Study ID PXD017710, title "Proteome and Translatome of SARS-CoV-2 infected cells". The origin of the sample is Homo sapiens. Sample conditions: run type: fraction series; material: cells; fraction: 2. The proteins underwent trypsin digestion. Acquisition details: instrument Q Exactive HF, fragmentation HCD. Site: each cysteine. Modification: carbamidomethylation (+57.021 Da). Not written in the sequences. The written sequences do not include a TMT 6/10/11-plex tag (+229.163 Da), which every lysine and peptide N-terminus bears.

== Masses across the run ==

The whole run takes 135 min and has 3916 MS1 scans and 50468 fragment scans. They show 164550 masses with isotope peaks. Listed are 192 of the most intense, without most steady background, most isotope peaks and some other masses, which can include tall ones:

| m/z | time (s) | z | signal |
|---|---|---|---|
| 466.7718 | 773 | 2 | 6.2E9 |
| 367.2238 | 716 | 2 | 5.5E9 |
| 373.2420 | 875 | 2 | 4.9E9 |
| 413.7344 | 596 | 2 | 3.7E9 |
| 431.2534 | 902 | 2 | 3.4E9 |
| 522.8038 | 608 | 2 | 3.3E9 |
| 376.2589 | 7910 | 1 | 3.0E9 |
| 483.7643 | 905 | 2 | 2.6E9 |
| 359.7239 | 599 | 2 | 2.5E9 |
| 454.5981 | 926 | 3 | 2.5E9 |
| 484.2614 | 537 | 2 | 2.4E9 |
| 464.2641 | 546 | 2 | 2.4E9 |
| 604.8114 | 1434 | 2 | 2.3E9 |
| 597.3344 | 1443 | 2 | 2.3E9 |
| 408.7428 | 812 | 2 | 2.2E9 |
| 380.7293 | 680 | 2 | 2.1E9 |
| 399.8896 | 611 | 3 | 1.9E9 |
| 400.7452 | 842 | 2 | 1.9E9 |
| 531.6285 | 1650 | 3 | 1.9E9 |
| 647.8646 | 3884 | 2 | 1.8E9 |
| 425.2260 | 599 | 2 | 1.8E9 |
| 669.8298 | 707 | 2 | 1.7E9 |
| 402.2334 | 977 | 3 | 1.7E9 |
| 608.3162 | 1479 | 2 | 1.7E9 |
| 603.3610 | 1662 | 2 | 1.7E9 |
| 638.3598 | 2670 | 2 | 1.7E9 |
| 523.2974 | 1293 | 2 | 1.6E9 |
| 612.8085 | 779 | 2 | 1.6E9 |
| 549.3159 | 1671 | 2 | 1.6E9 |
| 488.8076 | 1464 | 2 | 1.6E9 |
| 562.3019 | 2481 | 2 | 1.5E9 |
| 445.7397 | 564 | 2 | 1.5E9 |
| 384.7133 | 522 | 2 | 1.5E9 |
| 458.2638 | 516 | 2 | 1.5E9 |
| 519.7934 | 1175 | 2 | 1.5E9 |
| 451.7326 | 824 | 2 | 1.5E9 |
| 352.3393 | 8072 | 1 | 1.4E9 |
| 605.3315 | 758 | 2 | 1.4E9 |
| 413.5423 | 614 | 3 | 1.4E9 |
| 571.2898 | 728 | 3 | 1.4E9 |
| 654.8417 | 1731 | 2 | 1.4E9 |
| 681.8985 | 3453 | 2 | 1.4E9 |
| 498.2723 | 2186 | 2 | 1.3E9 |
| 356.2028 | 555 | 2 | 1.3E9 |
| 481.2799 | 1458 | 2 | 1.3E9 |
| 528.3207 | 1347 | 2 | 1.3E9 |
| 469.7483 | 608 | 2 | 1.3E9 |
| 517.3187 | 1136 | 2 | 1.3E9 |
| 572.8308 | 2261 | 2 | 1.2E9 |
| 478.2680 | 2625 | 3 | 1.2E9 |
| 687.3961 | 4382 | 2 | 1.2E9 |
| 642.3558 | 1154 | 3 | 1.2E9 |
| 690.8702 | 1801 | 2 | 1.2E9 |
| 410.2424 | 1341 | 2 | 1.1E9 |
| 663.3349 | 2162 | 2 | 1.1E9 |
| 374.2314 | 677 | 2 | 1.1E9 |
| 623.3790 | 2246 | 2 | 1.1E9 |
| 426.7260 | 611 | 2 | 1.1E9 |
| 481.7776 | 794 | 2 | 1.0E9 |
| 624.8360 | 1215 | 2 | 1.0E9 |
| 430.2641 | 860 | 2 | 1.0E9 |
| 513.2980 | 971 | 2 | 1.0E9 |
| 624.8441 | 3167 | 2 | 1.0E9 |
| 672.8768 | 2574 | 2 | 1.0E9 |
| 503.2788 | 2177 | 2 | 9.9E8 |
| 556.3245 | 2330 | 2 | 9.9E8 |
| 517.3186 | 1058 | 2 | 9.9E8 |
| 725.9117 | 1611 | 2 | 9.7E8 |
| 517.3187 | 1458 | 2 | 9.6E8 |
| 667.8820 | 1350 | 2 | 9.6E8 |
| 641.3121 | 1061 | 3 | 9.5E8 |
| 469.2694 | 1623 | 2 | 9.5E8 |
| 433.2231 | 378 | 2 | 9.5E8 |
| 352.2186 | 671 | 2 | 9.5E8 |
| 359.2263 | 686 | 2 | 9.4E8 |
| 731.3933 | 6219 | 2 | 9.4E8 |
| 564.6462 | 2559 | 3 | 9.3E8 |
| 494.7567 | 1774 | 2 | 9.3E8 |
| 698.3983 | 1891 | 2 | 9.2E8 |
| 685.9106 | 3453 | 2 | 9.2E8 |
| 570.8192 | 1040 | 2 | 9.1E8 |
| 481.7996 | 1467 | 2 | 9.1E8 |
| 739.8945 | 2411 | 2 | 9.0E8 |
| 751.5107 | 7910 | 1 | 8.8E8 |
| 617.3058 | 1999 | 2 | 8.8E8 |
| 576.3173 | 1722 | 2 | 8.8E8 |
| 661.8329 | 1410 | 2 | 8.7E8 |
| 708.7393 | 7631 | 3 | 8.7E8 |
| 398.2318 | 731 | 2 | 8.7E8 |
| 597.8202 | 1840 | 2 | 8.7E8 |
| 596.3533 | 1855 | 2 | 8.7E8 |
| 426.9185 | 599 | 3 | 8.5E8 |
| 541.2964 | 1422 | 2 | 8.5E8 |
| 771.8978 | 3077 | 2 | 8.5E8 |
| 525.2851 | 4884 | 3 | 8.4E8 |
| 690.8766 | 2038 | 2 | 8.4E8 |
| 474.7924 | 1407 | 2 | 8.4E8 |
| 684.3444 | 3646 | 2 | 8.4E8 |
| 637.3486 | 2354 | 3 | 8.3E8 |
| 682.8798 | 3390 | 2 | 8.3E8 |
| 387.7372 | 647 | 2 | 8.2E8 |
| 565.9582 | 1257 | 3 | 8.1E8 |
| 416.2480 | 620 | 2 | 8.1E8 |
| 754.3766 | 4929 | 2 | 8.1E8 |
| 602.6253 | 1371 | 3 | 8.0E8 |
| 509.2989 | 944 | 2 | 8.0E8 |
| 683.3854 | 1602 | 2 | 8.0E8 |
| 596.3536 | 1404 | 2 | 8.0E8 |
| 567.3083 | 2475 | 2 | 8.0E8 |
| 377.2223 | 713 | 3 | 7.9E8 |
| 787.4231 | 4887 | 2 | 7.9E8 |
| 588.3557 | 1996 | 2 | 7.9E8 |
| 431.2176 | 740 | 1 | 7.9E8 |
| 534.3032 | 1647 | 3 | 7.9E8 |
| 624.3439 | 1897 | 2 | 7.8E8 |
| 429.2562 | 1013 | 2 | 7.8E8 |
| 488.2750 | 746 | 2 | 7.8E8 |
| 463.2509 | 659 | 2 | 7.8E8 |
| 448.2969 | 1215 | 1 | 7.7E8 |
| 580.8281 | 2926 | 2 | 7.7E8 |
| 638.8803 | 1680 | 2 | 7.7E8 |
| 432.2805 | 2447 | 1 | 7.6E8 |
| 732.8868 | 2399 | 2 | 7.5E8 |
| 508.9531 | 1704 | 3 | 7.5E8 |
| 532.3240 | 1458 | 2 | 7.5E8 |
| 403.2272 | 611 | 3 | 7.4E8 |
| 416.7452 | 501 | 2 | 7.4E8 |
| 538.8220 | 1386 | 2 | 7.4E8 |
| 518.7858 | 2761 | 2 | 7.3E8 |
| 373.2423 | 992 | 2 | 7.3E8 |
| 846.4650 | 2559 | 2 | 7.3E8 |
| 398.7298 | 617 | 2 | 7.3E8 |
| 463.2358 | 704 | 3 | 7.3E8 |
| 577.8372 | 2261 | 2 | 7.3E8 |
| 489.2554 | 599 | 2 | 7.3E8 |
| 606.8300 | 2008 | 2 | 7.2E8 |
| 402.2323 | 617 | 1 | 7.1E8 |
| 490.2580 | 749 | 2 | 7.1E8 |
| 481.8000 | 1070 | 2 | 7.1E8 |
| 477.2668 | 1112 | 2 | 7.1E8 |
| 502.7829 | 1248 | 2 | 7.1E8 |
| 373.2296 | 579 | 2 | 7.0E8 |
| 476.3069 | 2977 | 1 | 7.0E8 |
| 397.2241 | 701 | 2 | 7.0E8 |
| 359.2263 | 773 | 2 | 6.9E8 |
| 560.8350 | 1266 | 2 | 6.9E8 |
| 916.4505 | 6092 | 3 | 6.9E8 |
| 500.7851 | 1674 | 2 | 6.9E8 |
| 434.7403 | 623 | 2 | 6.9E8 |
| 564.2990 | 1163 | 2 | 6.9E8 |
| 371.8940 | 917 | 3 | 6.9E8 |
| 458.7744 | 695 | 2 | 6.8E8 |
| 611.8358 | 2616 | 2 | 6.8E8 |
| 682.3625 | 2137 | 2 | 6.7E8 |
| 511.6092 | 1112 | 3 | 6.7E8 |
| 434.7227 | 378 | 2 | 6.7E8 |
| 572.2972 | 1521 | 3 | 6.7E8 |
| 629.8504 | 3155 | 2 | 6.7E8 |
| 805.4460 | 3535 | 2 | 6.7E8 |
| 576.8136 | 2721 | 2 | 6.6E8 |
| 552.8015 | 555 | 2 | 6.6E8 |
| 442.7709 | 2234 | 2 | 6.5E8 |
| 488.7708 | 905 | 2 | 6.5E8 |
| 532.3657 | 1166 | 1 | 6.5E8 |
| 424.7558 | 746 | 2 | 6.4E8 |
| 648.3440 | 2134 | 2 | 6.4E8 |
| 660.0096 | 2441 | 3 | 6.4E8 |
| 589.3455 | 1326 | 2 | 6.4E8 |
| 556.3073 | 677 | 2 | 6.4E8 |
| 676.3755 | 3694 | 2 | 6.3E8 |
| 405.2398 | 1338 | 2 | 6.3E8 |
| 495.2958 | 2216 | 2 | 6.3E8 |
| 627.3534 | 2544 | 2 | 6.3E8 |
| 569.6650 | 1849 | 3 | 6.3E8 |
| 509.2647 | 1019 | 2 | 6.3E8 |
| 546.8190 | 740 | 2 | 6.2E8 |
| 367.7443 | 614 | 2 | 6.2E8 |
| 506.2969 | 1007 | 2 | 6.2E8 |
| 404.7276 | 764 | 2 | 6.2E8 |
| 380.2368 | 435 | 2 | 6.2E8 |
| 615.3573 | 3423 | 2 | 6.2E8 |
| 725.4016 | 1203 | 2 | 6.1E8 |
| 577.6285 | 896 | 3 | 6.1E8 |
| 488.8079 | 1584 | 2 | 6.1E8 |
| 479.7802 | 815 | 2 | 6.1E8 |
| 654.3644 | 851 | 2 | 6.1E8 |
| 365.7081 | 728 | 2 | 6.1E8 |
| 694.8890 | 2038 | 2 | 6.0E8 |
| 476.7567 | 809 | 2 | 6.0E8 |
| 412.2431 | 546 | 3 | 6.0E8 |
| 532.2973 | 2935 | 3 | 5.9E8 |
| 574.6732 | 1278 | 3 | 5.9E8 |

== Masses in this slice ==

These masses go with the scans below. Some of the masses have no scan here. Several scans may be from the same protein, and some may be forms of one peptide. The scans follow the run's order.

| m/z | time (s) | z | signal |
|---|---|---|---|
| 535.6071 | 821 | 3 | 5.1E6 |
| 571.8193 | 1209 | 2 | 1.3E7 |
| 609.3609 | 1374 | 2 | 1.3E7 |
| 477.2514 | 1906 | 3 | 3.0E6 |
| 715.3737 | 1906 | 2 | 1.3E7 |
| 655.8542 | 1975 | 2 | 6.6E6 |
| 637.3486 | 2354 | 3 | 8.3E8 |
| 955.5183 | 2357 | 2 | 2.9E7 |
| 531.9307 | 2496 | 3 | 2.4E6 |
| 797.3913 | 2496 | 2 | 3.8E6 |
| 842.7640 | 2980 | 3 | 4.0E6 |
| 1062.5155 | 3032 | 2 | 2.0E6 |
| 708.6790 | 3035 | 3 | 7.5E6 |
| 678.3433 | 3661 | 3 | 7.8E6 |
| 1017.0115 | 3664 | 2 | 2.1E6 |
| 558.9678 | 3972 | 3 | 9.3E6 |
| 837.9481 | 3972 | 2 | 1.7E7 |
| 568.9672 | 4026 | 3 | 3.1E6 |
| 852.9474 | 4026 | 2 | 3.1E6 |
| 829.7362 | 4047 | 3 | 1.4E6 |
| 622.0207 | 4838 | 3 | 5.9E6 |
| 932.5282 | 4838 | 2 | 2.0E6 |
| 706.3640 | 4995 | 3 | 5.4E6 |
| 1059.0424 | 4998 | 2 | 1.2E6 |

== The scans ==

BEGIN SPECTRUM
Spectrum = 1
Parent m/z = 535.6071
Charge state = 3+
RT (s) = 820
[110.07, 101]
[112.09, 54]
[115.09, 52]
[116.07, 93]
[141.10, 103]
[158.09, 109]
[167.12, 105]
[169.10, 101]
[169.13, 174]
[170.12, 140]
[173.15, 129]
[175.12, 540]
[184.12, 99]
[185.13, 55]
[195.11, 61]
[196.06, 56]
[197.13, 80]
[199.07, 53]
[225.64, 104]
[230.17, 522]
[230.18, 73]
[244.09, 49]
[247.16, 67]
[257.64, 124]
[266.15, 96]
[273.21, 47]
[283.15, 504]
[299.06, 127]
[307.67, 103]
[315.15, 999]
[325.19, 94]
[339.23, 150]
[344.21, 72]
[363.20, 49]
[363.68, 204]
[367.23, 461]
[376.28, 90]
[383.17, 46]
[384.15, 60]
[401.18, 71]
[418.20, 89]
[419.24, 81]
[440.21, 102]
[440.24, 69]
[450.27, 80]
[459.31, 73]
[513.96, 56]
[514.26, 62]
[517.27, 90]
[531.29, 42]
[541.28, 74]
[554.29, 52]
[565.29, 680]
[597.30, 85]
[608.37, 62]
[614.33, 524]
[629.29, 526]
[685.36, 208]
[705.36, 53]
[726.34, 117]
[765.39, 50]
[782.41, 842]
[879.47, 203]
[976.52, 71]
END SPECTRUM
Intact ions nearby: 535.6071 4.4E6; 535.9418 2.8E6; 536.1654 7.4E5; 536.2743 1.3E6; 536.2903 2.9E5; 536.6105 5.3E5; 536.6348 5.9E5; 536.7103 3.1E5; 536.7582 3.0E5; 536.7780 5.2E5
Best match: HM[Oxidation]DPPPAPVQDR
ID confidence: high
Close rivals: none found
Matched peaks: 175.12 is y1+; 418.20 is y3+; 517.27 is y4+; 614.33 is y5+; 307.67 is y5++; 685.36 is y6+; 782.41 is y7+; 879.47 is y8+; 440.24 is y8++; 976.52 is y9+; 367.23 is b1+; 184.12 is b1++; 514.26 is b2+; 257.64 is b2++; 629.29 is b3+; 315.15 is b3++; 726.34 is b4+; 363.68 is b4++; 158.09 is y1-NH3+; 401.18 is y3-NH3+; 597.30 is y5-NH3+; 765.39 is y7-NH3+; 450.27 is b2-CH4SO+; 565.29 is b3-CH4SO+; 339.23 is a1+; 141.10 is internal PA-CO; 167.12 is internal PP-CO; 169.10 is internal PA; 169.13 is internal PV-CO; 195.11 is internal PP; 197.13 is internal PV; 244.09 is internal QD; 266.15 is internal PPA; 325.19 is internal PVQ; 363.20 is internal PPPA; 440.21 is internal PVQD; 110.07 is immonium H; 112.09 is immonium R-NH3; 230.17 is intact tag

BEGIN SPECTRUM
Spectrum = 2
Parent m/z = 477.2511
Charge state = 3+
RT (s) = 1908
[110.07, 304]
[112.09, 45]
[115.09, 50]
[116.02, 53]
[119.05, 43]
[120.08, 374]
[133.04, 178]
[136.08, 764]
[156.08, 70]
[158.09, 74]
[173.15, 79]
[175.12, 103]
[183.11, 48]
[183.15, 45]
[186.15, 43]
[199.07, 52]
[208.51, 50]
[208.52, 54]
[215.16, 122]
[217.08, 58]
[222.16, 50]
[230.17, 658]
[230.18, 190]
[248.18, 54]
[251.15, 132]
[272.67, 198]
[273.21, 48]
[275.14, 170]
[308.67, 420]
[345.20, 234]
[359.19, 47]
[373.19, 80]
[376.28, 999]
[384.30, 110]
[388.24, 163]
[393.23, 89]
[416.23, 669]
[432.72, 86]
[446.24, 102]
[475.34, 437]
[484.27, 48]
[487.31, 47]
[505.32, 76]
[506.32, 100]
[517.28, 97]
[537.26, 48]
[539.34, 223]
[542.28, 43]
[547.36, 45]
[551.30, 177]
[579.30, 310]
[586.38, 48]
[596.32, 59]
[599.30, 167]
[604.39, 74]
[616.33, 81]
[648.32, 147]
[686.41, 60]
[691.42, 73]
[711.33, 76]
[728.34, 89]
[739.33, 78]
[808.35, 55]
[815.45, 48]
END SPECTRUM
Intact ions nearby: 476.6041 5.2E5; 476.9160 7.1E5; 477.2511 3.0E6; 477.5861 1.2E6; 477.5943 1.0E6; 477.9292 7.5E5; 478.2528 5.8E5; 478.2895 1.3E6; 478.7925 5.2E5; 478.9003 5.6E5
Best match: DAYCSEVK
ID confidence: high
Close rivals: none found
Matched peaks: 376.28 is y1+; 475.34 is y2+; 604.39 is y3+; 691.42 is y4+; 345.20 is b1+; 416.23 is b2+; 579.30 is b3+; 739.33 is b4+; 586.38 is y3-H2O+; 808.35 is b5-H2O+; 388.24 is a2+; 551.30 is a3+; 711.33 is a4+; 199.07 is internal SE-H2O; 217.08 is internal SE; 133.04 is immonium C(cam); 136.08 is immonium Y; 230.17 is intact tag

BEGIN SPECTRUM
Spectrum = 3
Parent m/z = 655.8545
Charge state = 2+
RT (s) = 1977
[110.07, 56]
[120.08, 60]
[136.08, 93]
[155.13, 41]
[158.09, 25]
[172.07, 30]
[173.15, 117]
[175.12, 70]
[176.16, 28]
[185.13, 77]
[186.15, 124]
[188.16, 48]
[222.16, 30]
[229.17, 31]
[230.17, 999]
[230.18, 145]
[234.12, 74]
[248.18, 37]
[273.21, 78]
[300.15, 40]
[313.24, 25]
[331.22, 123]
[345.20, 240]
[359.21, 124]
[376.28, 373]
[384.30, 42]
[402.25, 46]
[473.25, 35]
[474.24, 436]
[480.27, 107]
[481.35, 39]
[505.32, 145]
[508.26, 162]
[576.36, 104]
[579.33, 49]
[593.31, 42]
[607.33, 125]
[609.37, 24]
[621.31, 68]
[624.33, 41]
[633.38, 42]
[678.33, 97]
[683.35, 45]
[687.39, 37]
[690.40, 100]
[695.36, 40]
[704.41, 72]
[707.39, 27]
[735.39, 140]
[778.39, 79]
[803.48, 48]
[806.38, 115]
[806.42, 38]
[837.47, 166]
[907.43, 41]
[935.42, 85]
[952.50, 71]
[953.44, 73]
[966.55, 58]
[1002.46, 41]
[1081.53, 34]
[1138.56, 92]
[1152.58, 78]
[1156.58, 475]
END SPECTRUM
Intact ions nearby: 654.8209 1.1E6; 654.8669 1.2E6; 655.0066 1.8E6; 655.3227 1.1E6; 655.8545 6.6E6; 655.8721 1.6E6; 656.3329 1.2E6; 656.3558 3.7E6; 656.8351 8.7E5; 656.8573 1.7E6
Best match: EDFGQEK
ID confidence: high
Close rivals: none found
Matched peaks: 376.28 is y1+; 505.32 is y2+; 633.38 is y3+; 690.40 is y4+; 837.47 is y5+; 952.50 is y6+; 359.21 is b1+; 474.24 is b2+; 621.31 is b3+; 678.33 is b4+; 806.38 is b5+; 935.42 is b6+; 331.22 is a1+; 593.31 is a3+; 778.39 is a5+; 907.43 is a6+; 120.08 is immonium F; 230.17 is intact tag

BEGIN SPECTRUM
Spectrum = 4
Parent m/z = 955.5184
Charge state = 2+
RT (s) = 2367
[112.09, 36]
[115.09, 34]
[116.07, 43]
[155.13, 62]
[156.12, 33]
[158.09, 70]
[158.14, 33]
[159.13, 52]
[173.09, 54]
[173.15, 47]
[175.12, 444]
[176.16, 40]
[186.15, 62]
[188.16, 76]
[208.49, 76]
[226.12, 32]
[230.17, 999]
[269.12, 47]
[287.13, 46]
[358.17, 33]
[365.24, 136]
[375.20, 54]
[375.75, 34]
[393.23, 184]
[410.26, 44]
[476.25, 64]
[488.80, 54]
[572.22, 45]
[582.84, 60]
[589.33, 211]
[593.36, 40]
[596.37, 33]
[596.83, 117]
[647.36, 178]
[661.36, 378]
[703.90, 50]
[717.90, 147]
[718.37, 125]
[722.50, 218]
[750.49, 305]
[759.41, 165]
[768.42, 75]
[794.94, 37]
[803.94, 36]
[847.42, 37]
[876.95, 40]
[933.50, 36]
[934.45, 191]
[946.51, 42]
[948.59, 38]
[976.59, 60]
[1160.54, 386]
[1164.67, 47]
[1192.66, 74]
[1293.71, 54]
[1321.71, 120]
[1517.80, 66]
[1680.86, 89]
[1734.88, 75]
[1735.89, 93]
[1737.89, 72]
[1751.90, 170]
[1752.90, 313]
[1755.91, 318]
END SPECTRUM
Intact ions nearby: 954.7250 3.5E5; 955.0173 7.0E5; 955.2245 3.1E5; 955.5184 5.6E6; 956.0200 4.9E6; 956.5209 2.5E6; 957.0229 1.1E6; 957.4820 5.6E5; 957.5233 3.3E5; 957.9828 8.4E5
Best match: YKPESEELTAER
ID confidence: high
Close rivals: none found
Matched peaks: 175.12 is y1+; 375.20 is y3+; 476.25 is y4+; 589.33 is y5+; 718.37 is y6+; 847.42 is y7+; 934.45 is y8+; 1160.54 is y10+; 1517.80 is y11+; 393.23 is b1+; 750.49 is b2+; 976.59 is b4+; 1192.66 is b6+; 596.83 is b6++; 1321.71 is b7+; 661.36 is b7++; 717.90 is b8++; 768.42 is b9++; 803.94 is b10++; 158.09 is y1-NH3+; 287.13 is y2-NH3+; 358.17 is y3-NH3+; 794.94 is b10-H2O++; 365.24 is a1+; 722.50 is a2+; 948.59 is a4+; 1164.67 is a6+; 1293.71 is a7+; 946.51 is parent-H2O++; 173.09 is internal TA; 572.22 is internal PESEE; 112.09 is immonium R-NH3; 230.17 is intact tag

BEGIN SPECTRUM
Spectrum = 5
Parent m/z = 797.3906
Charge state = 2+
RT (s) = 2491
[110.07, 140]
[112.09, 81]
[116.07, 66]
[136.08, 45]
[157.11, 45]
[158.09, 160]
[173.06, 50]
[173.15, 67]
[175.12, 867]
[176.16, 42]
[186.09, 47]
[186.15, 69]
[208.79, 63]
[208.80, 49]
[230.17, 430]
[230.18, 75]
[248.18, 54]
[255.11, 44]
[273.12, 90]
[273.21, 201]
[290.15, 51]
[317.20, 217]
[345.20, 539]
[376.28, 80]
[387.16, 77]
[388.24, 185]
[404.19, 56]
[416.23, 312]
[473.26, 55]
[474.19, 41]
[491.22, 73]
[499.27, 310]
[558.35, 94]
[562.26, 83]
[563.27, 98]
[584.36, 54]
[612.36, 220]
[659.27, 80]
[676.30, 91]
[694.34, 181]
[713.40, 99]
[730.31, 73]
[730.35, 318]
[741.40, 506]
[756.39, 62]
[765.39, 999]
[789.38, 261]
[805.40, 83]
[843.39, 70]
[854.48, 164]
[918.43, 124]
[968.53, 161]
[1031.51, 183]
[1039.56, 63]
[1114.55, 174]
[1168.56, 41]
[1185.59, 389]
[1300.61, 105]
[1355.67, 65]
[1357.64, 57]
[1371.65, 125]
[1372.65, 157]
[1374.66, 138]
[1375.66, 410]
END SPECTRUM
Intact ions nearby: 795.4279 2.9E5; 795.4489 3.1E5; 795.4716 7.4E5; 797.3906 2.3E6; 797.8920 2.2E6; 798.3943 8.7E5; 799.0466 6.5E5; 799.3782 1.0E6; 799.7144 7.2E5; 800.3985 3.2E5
Best match: DAM[Oxidation]LELNASNDR
ID confidence: high
Close rivals: none found
Matched peaks: 175.12 is y1+; 290.15 is y2+; 404.19 is y3+; 491.22 is y4+; 562.26 is y5+; 676.30 is y6+; 789.38 is y7+; 918.43 is y8+; 1031.51 is y9+; 345.20 is b1+; 416.23 is b2+; 563.27 is b3+; 805.40 is b5+; 157.11 is y1-H2O+; 158.09 is y1-NH3+; 273.12 is y2-NH3+; 387.16 is y3-NH3+; 474.19 is y4-NH3+; 659.27 is y6-NH3+; 1114.55 is y10-CH4SO+; 1185.59 is y11-CH4SO+; 499.27 is b3-CH4SO+; 612.36 is b4-CH4SO+; 741.40 is b5-CH4SO+; 854.48 is b6-CH4SO+; 968.53 is b7-CH4SO+; 1039.56 is b8-CH4SO+; 1355.67 is b11-CH4SO+; 317.20 is a1+; 388.24 is a2+; 765.39 is parent-CH4SO++; 112.09 is immonium R-NH3; 230.17 is intact tag

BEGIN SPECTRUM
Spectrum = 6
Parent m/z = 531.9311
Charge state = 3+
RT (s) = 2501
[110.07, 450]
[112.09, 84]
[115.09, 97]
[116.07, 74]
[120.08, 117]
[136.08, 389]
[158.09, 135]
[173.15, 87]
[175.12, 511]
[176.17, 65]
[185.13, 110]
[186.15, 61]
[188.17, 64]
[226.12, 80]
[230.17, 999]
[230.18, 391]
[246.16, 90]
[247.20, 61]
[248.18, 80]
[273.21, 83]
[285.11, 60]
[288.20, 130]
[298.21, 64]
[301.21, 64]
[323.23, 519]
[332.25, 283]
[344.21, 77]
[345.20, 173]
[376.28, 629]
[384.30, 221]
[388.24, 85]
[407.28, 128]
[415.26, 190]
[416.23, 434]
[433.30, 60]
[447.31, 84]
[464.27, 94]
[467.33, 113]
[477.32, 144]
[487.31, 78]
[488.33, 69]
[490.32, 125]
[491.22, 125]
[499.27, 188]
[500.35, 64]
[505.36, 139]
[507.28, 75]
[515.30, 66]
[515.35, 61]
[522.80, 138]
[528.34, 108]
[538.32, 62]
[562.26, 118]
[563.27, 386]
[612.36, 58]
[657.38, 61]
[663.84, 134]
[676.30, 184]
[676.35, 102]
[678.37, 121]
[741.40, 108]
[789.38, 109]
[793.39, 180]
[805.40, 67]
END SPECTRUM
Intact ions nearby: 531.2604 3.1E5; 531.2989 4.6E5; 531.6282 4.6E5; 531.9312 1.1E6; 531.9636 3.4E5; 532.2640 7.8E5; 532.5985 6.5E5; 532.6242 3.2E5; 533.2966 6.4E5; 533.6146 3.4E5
The same neutral mass as scan 5, in a different charge state and at about the same time. The peaks in common include scan 5's b2+, b3+, b5+, y1+, y4+, y5+, y6+ and y7+.
Best match: DAM[Oxidation]LELNASNDR
ID confidence: high
Close rivals: none found
Matched peaks: 175.12 is y1+; 491.22 is y4+; 562.26 is y5+; 676.30 is y6+; 789.38 is y7+; 345.20 is b1+; 416.23 is b2+; 563.27 is b3+; 676.35 is b4+; 805.40 is b5+; 158.09 is y1-NH3+; 499.27 is b3-CH4SO+; 612.36 is b4-CH4SO+; 741.40 is b5-CH4SO+; 388.24 is a2+; 112.09 is immonium R-NH3; 230.17 is intact tag

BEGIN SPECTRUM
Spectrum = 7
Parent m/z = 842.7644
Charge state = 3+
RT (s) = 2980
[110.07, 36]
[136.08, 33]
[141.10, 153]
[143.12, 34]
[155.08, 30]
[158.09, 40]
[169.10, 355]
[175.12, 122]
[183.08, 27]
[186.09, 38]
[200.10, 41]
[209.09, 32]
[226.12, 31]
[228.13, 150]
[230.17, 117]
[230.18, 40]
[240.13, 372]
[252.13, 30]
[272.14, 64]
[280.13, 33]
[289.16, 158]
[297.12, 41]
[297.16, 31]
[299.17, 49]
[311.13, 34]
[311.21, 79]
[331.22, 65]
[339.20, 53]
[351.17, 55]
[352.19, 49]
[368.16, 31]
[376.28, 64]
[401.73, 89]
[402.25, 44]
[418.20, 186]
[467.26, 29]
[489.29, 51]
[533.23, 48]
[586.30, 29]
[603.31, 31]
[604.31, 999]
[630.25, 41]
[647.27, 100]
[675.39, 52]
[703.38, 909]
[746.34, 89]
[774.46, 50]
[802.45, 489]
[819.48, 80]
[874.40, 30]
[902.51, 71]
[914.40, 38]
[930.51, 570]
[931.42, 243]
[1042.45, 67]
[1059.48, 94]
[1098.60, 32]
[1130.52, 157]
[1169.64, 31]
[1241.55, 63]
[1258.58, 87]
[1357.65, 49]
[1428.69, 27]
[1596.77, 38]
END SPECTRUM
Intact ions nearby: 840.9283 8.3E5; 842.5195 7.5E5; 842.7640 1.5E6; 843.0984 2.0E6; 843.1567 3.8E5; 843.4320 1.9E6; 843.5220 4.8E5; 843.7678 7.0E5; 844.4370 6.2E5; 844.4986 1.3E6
Best match: TASDVVQPAAVQAQGQVNDENR
ID confidence: high
Close rivals: none found
Matched peaks: 175.12 is y1+; 289.16 is y2+; 418.20 is y3+; 533.23 is y4+; 647.27 is y5+; 746.34 is y6+; 874.40 is y7+; 931.42 is y8+; 1059.48 is y9+; 1130.52 is y10+; 1258.58 is y11+; 1357.65 is y12+; 1428.69 is y13+; 1596.77 is y15+; 331.22 is b1+; 402.25 is b2+; 489.29 is b3+; 604.31 is b4+; 703.38 is b5+; 802.45 is b6+; 930.51 is b7+; 1098.60 is b9+; 1169.64 is b10+; 158.09 is y1-NH3+; 272.14 is y2-NH3+; 630.25 is y5-NH3+; 914.40 is y8-NH3+; 1042.45 is y9-NH3+; 1241.55 is y11-NH3+; 586.30 is b4-H2O+; 675.39 is a5+; 774.46 is a6+; 902.51 is a7+; 141.10 is internal PA-CO; 169.10 is internal PA; 186.09 is internal QG; 200.10 is internal QA; 226.12 is internal QP; 228.13 is internal VQ; 240.13 is internal PAA; 297.16 is internal QPA; 299.17 is internal AVQ; 339.20 is internal PAAV; 467.26 is internal PAAVQ; 230.17 is intact tag

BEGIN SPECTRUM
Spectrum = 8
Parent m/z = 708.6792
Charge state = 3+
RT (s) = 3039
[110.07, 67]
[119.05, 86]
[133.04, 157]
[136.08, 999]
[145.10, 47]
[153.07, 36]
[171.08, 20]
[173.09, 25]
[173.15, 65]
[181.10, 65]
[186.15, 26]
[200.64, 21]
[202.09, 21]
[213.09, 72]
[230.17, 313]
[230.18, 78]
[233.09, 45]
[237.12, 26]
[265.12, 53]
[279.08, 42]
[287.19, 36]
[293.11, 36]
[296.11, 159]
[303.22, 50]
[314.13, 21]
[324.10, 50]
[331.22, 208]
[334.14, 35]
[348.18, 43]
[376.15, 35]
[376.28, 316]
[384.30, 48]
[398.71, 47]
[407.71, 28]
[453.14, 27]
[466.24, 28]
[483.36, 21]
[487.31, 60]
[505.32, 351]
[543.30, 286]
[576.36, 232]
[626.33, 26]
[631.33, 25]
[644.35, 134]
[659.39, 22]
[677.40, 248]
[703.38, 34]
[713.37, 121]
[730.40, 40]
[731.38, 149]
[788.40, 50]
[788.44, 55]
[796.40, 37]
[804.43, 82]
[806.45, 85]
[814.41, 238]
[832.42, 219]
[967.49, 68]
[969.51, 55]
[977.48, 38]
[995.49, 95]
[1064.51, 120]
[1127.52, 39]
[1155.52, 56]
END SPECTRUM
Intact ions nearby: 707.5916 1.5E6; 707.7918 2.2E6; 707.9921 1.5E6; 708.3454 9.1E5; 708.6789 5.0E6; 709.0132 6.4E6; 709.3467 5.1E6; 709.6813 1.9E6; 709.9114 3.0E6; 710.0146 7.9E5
Best match: TPDTSTYCYETAEK
ID confidence: high
Close rivals: none found
Matched peaks: 376.28 is y1+; 505.32 is y2+; 576.36 is y3+; 677.40 is y4+; 806.45 is y5+; 969.51 is y6+; 331.22 is b1+; 543.30 is b3+; 644.35 is b4+; 731.38 is b5+; 832.42 is b6+; 995.49 is b7+; 1155.52 is b8+; 487.31 is y2-H2O+; 659.39 is y4-H2O+; 788.44 is y5-H2O+; 626.33 is b4-H2O+; 713.37 is b5-H2O+; 814.41 is b6-H2O+; 977.48 is b7-H2O+; 303.22 is a1+; 703.38 is a5+; 804.43 is a6+; 967.49 is a7+; 1127.52 is a8+; 145.10 is internal TA-CO; 173.09 is internal TA; 213.09 is internal PD; 237.12 is internal TY-CO; 265.12 is internal TY; 293.11 is internal YE; 296.11 is internal YC-CO; 314.13 is internal PDT; 324.10 is internal YC; 453.14 is internal CYE; 133.04 is immonium C(cam); 136.08 is immonium Y; 230.17 is intact tag

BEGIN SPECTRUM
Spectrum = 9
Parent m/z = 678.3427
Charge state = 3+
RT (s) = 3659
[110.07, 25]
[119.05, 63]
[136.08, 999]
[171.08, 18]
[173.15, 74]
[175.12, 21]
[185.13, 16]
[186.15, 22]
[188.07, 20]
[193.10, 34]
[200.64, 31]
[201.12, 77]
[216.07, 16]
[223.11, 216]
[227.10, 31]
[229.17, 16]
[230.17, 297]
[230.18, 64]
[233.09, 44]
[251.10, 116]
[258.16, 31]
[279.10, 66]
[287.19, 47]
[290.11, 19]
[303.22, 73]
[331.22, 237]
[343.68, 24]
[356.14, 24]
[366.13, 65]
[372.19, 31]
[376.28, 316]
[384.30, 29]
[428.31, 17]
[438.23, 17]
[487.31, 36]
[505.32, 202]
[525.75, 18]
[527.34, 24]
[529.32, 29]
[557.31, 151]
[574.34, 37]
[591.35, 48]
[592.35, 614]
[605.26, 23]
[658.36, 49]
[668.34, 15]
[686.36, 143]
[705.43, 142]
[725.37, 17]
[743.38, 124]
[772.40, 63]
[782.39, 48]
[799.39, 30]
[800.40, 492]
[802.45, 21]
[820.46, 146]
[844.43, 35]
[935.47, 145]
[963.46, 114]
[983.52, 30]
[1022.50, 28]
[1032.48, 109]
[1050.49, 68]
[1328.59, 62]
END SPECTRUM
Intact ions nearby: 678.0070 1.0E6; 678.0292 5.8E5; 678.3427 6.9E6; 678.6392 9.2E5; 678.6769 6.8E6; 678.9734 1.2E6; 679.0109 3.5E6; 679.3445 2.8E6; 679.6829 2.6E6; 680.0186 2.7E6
Best match: TPEEGGYSYDISEK
ID confidence: high
Close rivals: none found
Matched peaks: 376.28 is y1+; 505.32 is y2+; 592.35 is y3+; 705.43 is y4+; 820.46 is y5+; 983.52 is y6+; 331.22 is b1+; 557.31 is b3+; 686.36 is b4+; 743.38 is b5+; 800.40 is b6+; 963.46 is b7+; 1050.49 is b8+; 1328.59 is b10+; 487.31 is y2-H2O+; 574.34 is y3-H2O+; 802.45 is y5-H2O+; 668.34 is b4-H2O+; 725.37 is b5-H2O+; 782.39 is b6-H2O+; 1032.48 is b8-H2O+; 303.22 is a1+; 529.32 is a3+; 658.36 is a4+; 772.40 is a6+; 935.47 is a7+; 1022.50 is a8+; 201.12 is internal IS; 223.11 is internal YS-CO; 227.10 is internal PE; 233.09 is internal YS-H2O; 251.10 is internal YS; 279.10 is internal YD; 356.14 is internal PEE; 366.13 is internal SYD; 136.08 is immonium Y; 230.17 is intact tag

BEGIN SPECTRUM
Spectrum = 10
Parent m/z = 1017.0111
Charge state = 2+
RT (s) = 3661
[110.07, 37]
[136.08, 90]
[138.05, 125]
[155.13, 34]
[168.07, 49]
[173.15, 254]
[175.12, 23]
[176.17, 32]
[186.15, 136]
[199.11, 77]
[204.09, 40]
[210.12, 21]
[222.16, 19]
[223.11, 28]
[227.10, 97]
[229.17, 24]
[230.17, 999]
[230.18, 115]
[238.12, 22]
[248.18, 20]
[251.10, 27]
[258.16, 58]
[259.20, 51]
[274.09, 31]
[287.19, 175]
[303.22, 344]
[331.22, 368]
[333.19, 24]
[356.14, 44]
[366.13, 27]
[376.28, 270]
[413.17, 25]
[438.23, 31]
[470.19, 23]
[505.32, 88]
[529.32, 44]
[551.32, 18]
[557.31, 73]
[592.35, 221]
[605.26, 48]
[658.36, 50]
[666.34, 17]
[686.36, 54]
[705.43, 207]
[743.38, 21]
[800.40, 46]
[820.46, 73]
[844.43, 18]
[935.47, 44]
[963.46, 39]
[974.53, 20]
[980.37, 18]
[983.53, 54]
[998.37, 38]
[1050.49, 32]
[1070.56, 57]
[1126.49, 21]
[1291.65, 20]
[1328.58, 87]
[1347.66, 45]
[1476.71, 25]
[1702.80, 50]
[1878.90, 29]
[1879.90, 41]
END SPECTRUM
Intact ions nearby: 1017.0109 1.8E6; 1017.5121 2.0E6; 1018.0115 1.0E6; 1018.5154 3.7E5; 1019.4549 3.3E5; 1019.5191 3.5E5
The same neutral mass as scan 9, at another charge and at about the same time. The peaks in common include that scan's b8+, b10+, y1+, y2+, y3+, y4+, y5+ and y6+.
Best match: TPEEGGYSYDISEK
ID confidence: high
Close rivals: none found
Matched peaks: 376.28 is y1+; 505.32 is y2+; 592.35 is y3+; 705.43 is y4+; 820.46 is y5+; 983.53 is y6+; 1070.56 is y7+; 1347.66 is y10+; 1476.71 is y11+; 1702.80 is y13+; 331.22 is b1+; 557.31 is b3+; 686.36 is b4+; 743.38 is b5+; 800.40 is b6+; 963.46 is b7+; 1050.49 is b8+; 1328.58 is b10+; 303.22 is a1+; 529.32 is a3+; 658.36 is a4+; 935.47 is a7+; 199.11 is internal PE-CO; 223.11 is internal YS-CO; 227.10 is internal PE; 251.10 is internal YS; 356.14 is internal PEE; 366.13 is internal SYD; 413.17 is internal PEEG; 470.19 is internal PEEGG; 136.08 is immonium Y; 230.17 is intact tag

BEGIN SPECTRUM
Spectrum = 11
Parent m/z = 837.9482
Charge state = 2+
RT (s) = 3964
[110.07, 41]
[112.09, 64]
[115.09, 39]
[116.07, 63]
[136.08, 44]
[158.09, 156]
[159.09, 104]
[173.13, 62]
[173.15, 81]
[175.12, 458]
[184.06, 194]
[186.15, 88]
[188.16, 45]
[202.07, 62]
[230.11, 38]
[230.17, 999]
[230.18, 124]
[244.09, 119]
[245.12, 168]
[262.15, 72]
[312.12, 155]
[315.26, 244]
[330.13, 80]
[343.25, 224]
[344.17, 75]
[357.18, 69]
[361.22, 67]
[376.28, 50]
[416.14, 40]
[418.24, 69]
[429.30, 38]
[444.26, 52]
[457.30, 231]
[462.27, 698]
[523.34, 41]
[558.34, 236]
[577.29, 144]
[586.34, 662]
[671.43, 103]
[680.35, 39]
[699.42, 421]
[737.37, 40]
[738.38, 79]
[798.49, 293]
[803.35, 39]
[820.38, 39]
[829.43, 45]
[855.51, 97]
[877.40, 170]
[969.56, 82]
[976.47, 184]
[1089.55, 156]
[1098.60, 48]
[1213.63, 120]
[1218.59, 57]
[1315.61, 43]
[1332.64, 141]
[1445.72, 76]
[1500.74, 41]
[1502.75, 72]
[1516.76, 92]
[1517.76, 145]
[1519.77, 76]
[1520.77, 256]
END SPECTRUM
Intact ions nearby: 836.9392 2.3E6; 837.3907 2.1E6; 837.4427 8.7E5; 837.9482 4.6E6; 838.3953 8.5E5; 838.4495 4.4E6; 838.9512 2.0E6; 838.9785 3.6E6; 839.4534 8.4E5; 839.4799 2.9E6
Best match: LNEIVGNEDTVSR
ID confidence: high
Close rivals: none found
Matched peaks: 175.12 is y1+; 262.15 is y2+; 361.22 is y3+; 462.27 is y4+; 577.29 is y5+; 820.38 is y7+; 877.40 is y8+; 976.47 is y9+; 1089.55 is y10+; 1218.59 is y11+; 1332.64 is y12+; 343.25 is b1+; 457.30 is b2+; 586.34 is b3+; 699.42 is b4+; 798.49 is b5+; 855.51 is b6+; 969.56 is b7+; 1098.60 is b8+; 1213.63 is b9+; 158.09 is y1-NH3+; 245.12 is y2-NH3+; 444.26 is y4-H2O+; 803.35 is y7-NH3+; 1315.61 is y12-NH3+; 315.26 is a1+; 429.30 is a2+; 558.34 is a3+; 671.43 is a4+; 829.43 is parent-NH3++; 244.09 is internal NE; 357.18 is internal NEI; 416.14 is internal GNED; 112.09 is immonium R-NH3; 230.17 is intact tag

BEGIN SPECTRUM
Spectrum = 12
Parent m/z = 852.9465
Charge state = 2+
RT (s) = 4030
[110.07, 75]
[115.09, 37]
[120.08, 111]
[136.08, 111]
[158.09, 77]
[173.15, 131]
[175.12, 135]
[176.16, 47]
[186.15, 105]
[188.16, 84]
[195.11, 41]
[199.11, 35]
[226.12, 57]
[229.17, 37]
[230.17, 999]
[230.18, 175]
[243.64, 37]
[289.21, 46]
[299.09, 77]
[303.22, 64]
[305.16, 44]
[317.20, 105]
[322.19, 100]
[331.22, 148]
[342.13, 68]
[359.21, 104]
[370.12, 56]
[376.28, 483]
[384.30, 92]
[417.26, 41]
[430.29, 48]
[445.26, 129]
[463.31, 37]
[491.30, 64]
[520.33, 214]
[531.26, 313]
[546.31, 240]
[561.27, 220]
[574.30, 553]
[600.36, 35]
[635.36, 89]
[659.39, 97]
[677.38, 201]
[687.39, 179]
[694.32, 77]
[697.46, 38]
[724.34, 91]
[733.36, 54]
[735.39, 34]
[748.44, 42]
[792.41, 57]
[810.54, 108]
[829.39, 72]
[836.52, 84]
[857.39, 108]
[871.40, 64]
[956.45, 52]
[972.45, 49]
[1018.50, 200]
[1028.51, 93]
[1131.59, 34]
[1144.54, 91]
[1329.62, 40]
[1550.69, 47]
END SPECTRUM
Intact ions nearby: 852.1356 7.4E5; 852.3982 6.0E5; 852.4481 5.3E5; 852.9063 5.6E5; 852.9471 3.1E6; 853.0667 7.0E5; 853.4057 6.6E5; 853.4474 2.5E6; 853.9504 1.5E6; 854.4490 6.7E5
Best match: SQELPEDWDK
ID confidence: high
Close rivals: none found
Matched peaks: 376.28 is y1+; 491.30 is y2+; 677.38 is y3+; 792.41 is y4+; 1018.50 is y6+; 1131.59 is y7+; 317.20 is b1+; 445.26 is b2+; 574.30 is b3+; 687.39 is b4+; 1028.51 is b7+; 1329.62 is b9+; 289.21 is a1+; 417.26 is a2+; 546.31 is a3+; 659.39 is a4+; 342.13 is internal PED; 230.17 is intact tag

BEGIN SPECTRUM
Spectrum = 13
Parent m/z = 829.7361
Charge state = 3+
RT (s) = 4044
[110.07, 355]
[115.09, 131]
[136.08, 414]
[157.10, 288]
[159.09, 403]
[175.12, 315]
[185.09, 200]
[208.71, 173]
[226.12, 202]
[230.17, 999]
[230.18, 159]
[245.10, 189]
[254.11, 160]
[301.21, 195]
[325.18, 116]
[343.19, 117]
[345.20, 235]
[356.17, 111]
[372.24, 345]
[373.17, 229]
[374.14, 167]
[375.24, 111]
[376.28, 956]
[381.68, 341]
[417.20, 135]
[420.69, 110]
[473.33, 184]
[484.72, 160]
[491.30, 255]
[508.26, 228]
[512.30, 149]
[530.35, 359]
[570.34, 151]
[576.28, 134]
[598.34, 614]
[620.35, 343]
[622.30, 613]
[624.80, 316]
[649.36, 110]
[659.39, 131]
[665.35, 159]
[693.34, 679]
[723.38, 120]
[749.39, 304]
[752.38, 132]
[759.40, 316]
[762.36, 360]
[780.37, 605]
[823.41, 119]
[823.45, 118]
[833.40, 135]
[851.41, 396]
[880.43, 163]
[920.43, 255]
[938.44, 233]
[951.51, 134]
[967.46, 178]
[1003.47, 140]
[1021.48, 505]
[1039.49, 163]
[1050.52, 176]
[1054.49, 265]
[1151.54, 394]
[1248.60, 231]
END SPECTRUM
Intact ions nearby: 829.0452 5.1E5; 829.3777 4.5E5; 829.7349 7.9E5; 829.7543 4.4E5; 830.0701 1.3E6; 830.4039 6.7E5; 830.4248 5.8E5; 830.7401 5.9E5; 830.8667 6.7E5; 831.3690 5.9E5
Best match: DYNASASTISPPSSMEEDK
ID confidence: high
Close rivals: none found
Matched peaks: 376.28 is y1+; 491.30 is y2+; 620.35 is y3+; 749.39 is y4+; 880.43 is y5+; 967.46 is y6+; 1054.49 is y7+; 1151.54 is y8+; 576.28 is y8++; 1248.60 is y9+; 624.80 is y9++; 345.20 is b1+; 508.26 is b2+; 622.30 is b3+; 693.34 is b4+; 780.37 is b5+; 851.41 is b6+; 938.44 is b7+; 1039.49 is b8+; 762.36 is b5-H2O+; 833.40 is b6-H2O+; 920.43 is b7-H2O+; 1021.48 is b8-H2O+; 665.35 is a4+; 752.38 is a5+; 823.41 is a6+; 157.10 is internal SP-CO; 185.09 is internal SP; 136.08 is immonium Y; 230.17 is intact tag

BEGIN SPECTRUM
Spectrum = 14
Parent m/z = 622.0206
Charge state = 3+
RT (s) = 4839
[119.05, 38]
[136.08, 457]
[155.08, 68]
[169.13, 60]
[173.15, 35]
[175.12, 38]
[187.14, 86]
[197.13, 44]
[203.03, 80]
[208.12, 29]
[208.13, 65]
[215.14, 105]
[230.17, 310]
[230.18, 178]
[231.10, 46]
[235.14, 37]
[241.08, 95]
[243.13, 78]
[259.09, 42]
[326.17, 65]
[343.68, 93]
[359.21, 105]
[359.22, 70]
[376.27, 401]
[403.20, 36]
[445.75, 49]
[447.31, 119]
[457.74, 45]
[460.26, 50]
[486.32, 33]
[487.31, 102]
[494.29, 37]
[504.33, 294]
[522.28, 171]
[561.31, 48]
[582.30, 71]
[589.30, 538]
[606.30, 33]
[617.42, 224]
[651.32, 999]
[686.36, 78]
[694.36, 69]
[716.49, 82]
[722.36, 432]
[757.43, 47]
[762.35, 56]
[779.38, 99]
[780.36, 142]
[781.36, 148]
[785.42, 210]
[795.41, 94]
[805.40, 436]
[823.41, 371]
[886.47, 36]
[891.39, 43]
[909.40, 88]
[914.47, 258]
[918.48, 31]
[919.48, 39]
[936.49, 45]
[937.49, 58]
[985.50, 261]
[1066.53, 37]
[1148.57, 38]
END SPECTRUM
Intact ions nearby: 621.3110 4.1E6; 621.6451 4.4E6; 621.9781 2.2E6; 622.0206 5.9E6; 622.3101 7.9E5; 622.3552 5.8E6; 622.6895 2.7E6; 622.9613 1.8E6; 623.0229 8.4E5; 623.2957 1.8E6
Best match: ETEPVEAYVIQK
ID confidence: high
Close rivals: none found
Matched peaks: 376.27 is y1+; 504.33 is y2+; 617.42 is y3+; 716.49 is y4+; 359.21 is b1+; 460.26 is b2+; 589.30 is b3+; 686.36 is b4+; 785.42 is b5+; 914.47 is b6+; 985.50 is b7+; 1148.57 is b8+; 486.32 is y2-H2O+; 487.31 is y2-NH3+; 561.31 is a3+; 757.43 is a5+; 886.47 is a6+; 326.17 is internal EPV; 136.08 is immonium Y; 230.17 is intact tag

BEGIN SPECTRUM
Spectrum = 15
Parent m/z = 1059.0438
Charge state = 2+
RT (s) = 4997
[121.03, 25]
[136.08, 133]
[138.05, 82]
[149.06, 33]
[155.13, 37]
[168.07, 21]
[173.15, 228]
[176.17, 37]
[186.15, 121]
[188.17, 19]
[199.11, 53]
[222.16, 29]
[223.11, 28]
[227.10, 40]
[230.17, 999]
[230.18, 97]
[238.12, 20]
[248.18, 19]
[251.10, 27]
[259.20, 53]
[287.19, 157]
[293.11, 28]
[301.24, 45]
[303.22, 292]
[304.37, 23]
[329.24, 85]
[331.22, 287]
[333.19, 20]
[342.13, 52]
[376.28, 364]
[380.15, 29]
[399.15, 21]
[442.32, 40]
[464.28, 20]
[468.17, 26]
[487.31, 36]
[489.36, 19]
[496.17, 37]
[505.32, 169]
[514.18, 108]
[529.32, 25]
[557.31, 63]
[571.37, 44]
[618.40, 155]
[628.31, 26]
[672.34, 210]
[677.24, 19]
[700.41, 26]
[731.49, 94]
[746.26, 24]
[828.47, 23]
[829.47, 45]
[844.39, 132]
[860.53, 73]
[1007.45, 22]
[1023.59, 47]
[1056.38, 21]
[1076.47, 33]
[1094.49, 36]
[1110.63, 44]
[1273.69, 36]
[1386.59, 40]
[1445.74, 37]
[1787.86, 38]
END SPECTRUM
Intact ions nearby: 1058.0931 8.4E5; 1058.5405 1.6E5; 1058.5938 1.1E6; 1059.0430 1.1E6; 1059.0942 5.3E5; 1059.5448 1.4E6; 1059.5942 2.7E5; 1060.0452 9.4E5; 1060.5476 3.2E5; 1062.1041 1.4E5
Best match: TPEDGDYSYEIIEK
ID confidence: high
Close rivals: none found
Matched peaks: 376.28 is y1+; 505.32 is y2+; 618.40 is y3+; 731.49 is y4+; 860.53 is y5+; 1023.59 is y6+; 1110.63 is y7+; 1273.69 is y8+; 1445.74 is y10+; 331.22 is b1+; 557.31 is b3+; 672.34 is b4+; 844.39 is b6+; 1007.45 is b7+; 1094.49 is b8+; 1386.59 is b10+; 487.31 is y2-H2O+; 1076.47 is b8-H2O+; 303.22 is a1+; 529.32 is a3+; 199.11 is internal PE-CO; 223.11 is internal YS-CO; 227.10 is internal PE; 251.10 is internal YS; 293.11 is internal YE; 342.13 is internal PED; 380.15 is internal SYE; 399.15 is internal PEDG; 514.18 is internal PEDGD; 677.24 is internal PEDGDY; 136.08 is immonium Y; 230.17 is intact tag

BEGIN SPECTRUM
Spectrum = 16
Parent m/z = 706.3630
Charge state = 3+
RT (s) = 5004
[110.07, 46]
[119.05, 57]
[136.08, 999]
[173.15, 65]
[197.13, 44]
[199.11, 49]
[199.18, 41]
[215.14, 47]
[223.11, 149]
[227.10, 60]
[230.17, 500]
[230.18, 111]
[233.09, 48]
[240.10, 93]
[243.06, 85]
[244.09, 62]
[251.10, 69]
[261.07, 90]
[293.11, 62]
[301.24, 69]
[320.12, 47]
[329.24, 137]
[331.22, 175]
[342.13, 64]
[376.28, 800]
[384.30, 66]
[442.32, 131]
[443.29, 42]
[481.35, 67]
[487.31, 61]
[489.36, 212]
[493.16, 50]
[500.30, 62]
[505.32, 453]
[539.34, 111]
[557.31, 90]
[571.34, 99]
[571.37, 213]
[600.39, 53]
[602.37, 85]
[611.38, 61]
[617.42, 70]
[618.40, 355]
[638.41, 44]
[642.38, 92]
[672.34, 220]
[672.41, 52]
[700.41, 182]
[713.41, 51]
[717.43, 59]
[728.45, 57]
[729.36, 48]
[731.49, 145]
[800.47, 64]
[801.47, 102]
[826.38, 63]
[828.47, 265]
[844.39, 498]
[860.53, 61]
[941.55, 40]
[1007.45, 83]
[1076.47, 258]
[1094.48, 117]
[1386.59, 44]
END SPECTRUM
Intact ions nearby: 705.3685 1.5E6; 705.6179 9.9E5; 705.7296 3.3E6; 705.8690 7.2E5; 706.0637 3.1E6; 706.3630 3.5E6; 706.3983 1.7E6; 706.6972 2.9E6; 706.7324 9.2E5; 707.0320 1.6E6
Same neutral mass as scan 15, in a different charge state and at about the same time. The peaks in common include scan 15's b7+, b8+, b10+, y1+, y2+, y3+, y4+ and y5+.
Best match: TPEDGDYSYEIIEK
ID confidence: high
Close rivals: none found
Matched peaks: 376.28 is y1+; 505.32 is y2+; 618.40 is y3+; 731.49 is y4+; 860.53 is y5+; 331.22 is b1+; 557.31 is b3+; 672.34 is b4+; 729.36 is b5+; 844.39 is b6+; 1007.45 is b7+; 1094.48 is b8+; 1386.59 is b10+; 487.31 is y2-H2O+; 600.39 is y3-H2O+; 826.38 is b6-H2O+; 1076.47 is b8-H2O+; 199.11 is internal PE-CO; 223.11 is internal YS-CO; 227.10 is internal PE; 233.09 is internal YS-H2O; 251.10 is internal YS; 293.11 is internal YE; 342.13 is internal PED; 136.08 is immonium Y; 230.17 is intact tag
Likely co-fragmented peptide: VLEEQINEGEQQLK, 3+, precursor 705.73. Ions: 442.32 is b2+; 489.36 is y2+; 571.37 is b3+; 617.42 is y3+; 700.41 is b4+; 828.47 is b5+; 941.55 is b6+

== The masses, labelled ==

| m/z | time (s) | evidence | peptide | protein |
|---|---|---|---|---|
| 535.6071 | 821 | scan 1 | HM[Oxidation]DPPPAPVQDR | MAP1B |
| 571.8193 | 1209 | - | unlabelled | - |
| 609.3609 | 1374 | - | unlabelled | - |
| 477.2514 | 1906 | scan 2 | DAYCSEVK | MAP1B |
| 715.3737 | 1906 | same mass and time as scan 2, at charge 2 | DAYCSEVK | MAP1B |
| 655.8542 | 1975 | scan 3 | EDFGQEK | MAP1B |
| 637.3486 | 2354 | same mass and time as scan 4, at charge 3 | YKPESEELTAER | P4HB |
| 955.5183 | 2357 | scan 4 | YKPESEELTAER | P4HB |
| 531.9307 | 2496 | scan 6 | DAM[Oxidation]LELNASNDR | RFC2 |
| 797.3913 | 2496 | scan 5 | DAM[Oxidation]LELNASNDR | RFC2 |
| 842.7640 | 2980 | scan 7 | TASDVVQPAAVQAQGQVNDENR | LSM14B |
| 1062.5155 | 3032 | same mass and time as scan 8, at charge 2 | TPDTSTYCYETAEK | MAP1B |
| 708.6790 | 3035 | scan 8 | TPDTSTYCYETAEK | MAP1B |
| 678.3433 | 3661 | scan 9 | TPEEGGYSYDISEK | MAP1B |
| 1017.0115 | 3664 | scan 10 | TPEEGGYSYDISEK | MAP1B |
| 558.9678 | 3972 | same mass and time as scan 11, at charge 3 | LNEIVGNEDTVSR | RFC2 |
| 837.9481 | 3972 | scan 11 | LNEIVGNEDTVSR | RFC2 |
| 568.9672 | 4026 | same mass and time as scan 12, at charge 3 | SQELPEDWDK | P4HB |
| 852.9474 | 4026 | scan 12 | SQELPEDWDK | P4HB |
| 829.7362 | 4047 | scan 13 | DYNASASTISPPSSMEEDK | MAP1B |
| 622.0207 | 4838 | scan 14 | ETEPVEAYVIQK | MAP1B |
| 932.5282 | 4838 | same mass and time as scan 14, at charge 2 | ETEPVEAYVIQK | MAP1B |
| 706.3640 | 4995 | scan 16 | TPEDGDYSYEIIEK | MAP1B |
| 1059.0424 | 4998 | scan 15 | TPEDGDYSYEIIEK | MAP1B |

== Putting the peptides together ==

- Scans 1, 2, 3, 8, 9, 10, 13, 14, 15 and 16: 8 peptides of Microtubule-associated protein 1B (MAP1B, P46821). These scans cover residues 869-880, 1199-1217, 1225-1232, 1470-1476, 1932-1945, 1949-1962, 2034-2047 and 2197-2208 of its 2468 residues.
- Scans 4 and 12: 2 peptides of Protein disulfide-isomerase (P4HB, P07237). These scans cover residues 327-338 and 357-366 of its 508 residues.
- Scans 5, 6 and 11: 2 peptides of Replication factor C subunit 2 (RFC2, P35250). These scans cover residues 47-59 and 100-111 of its 354 residues.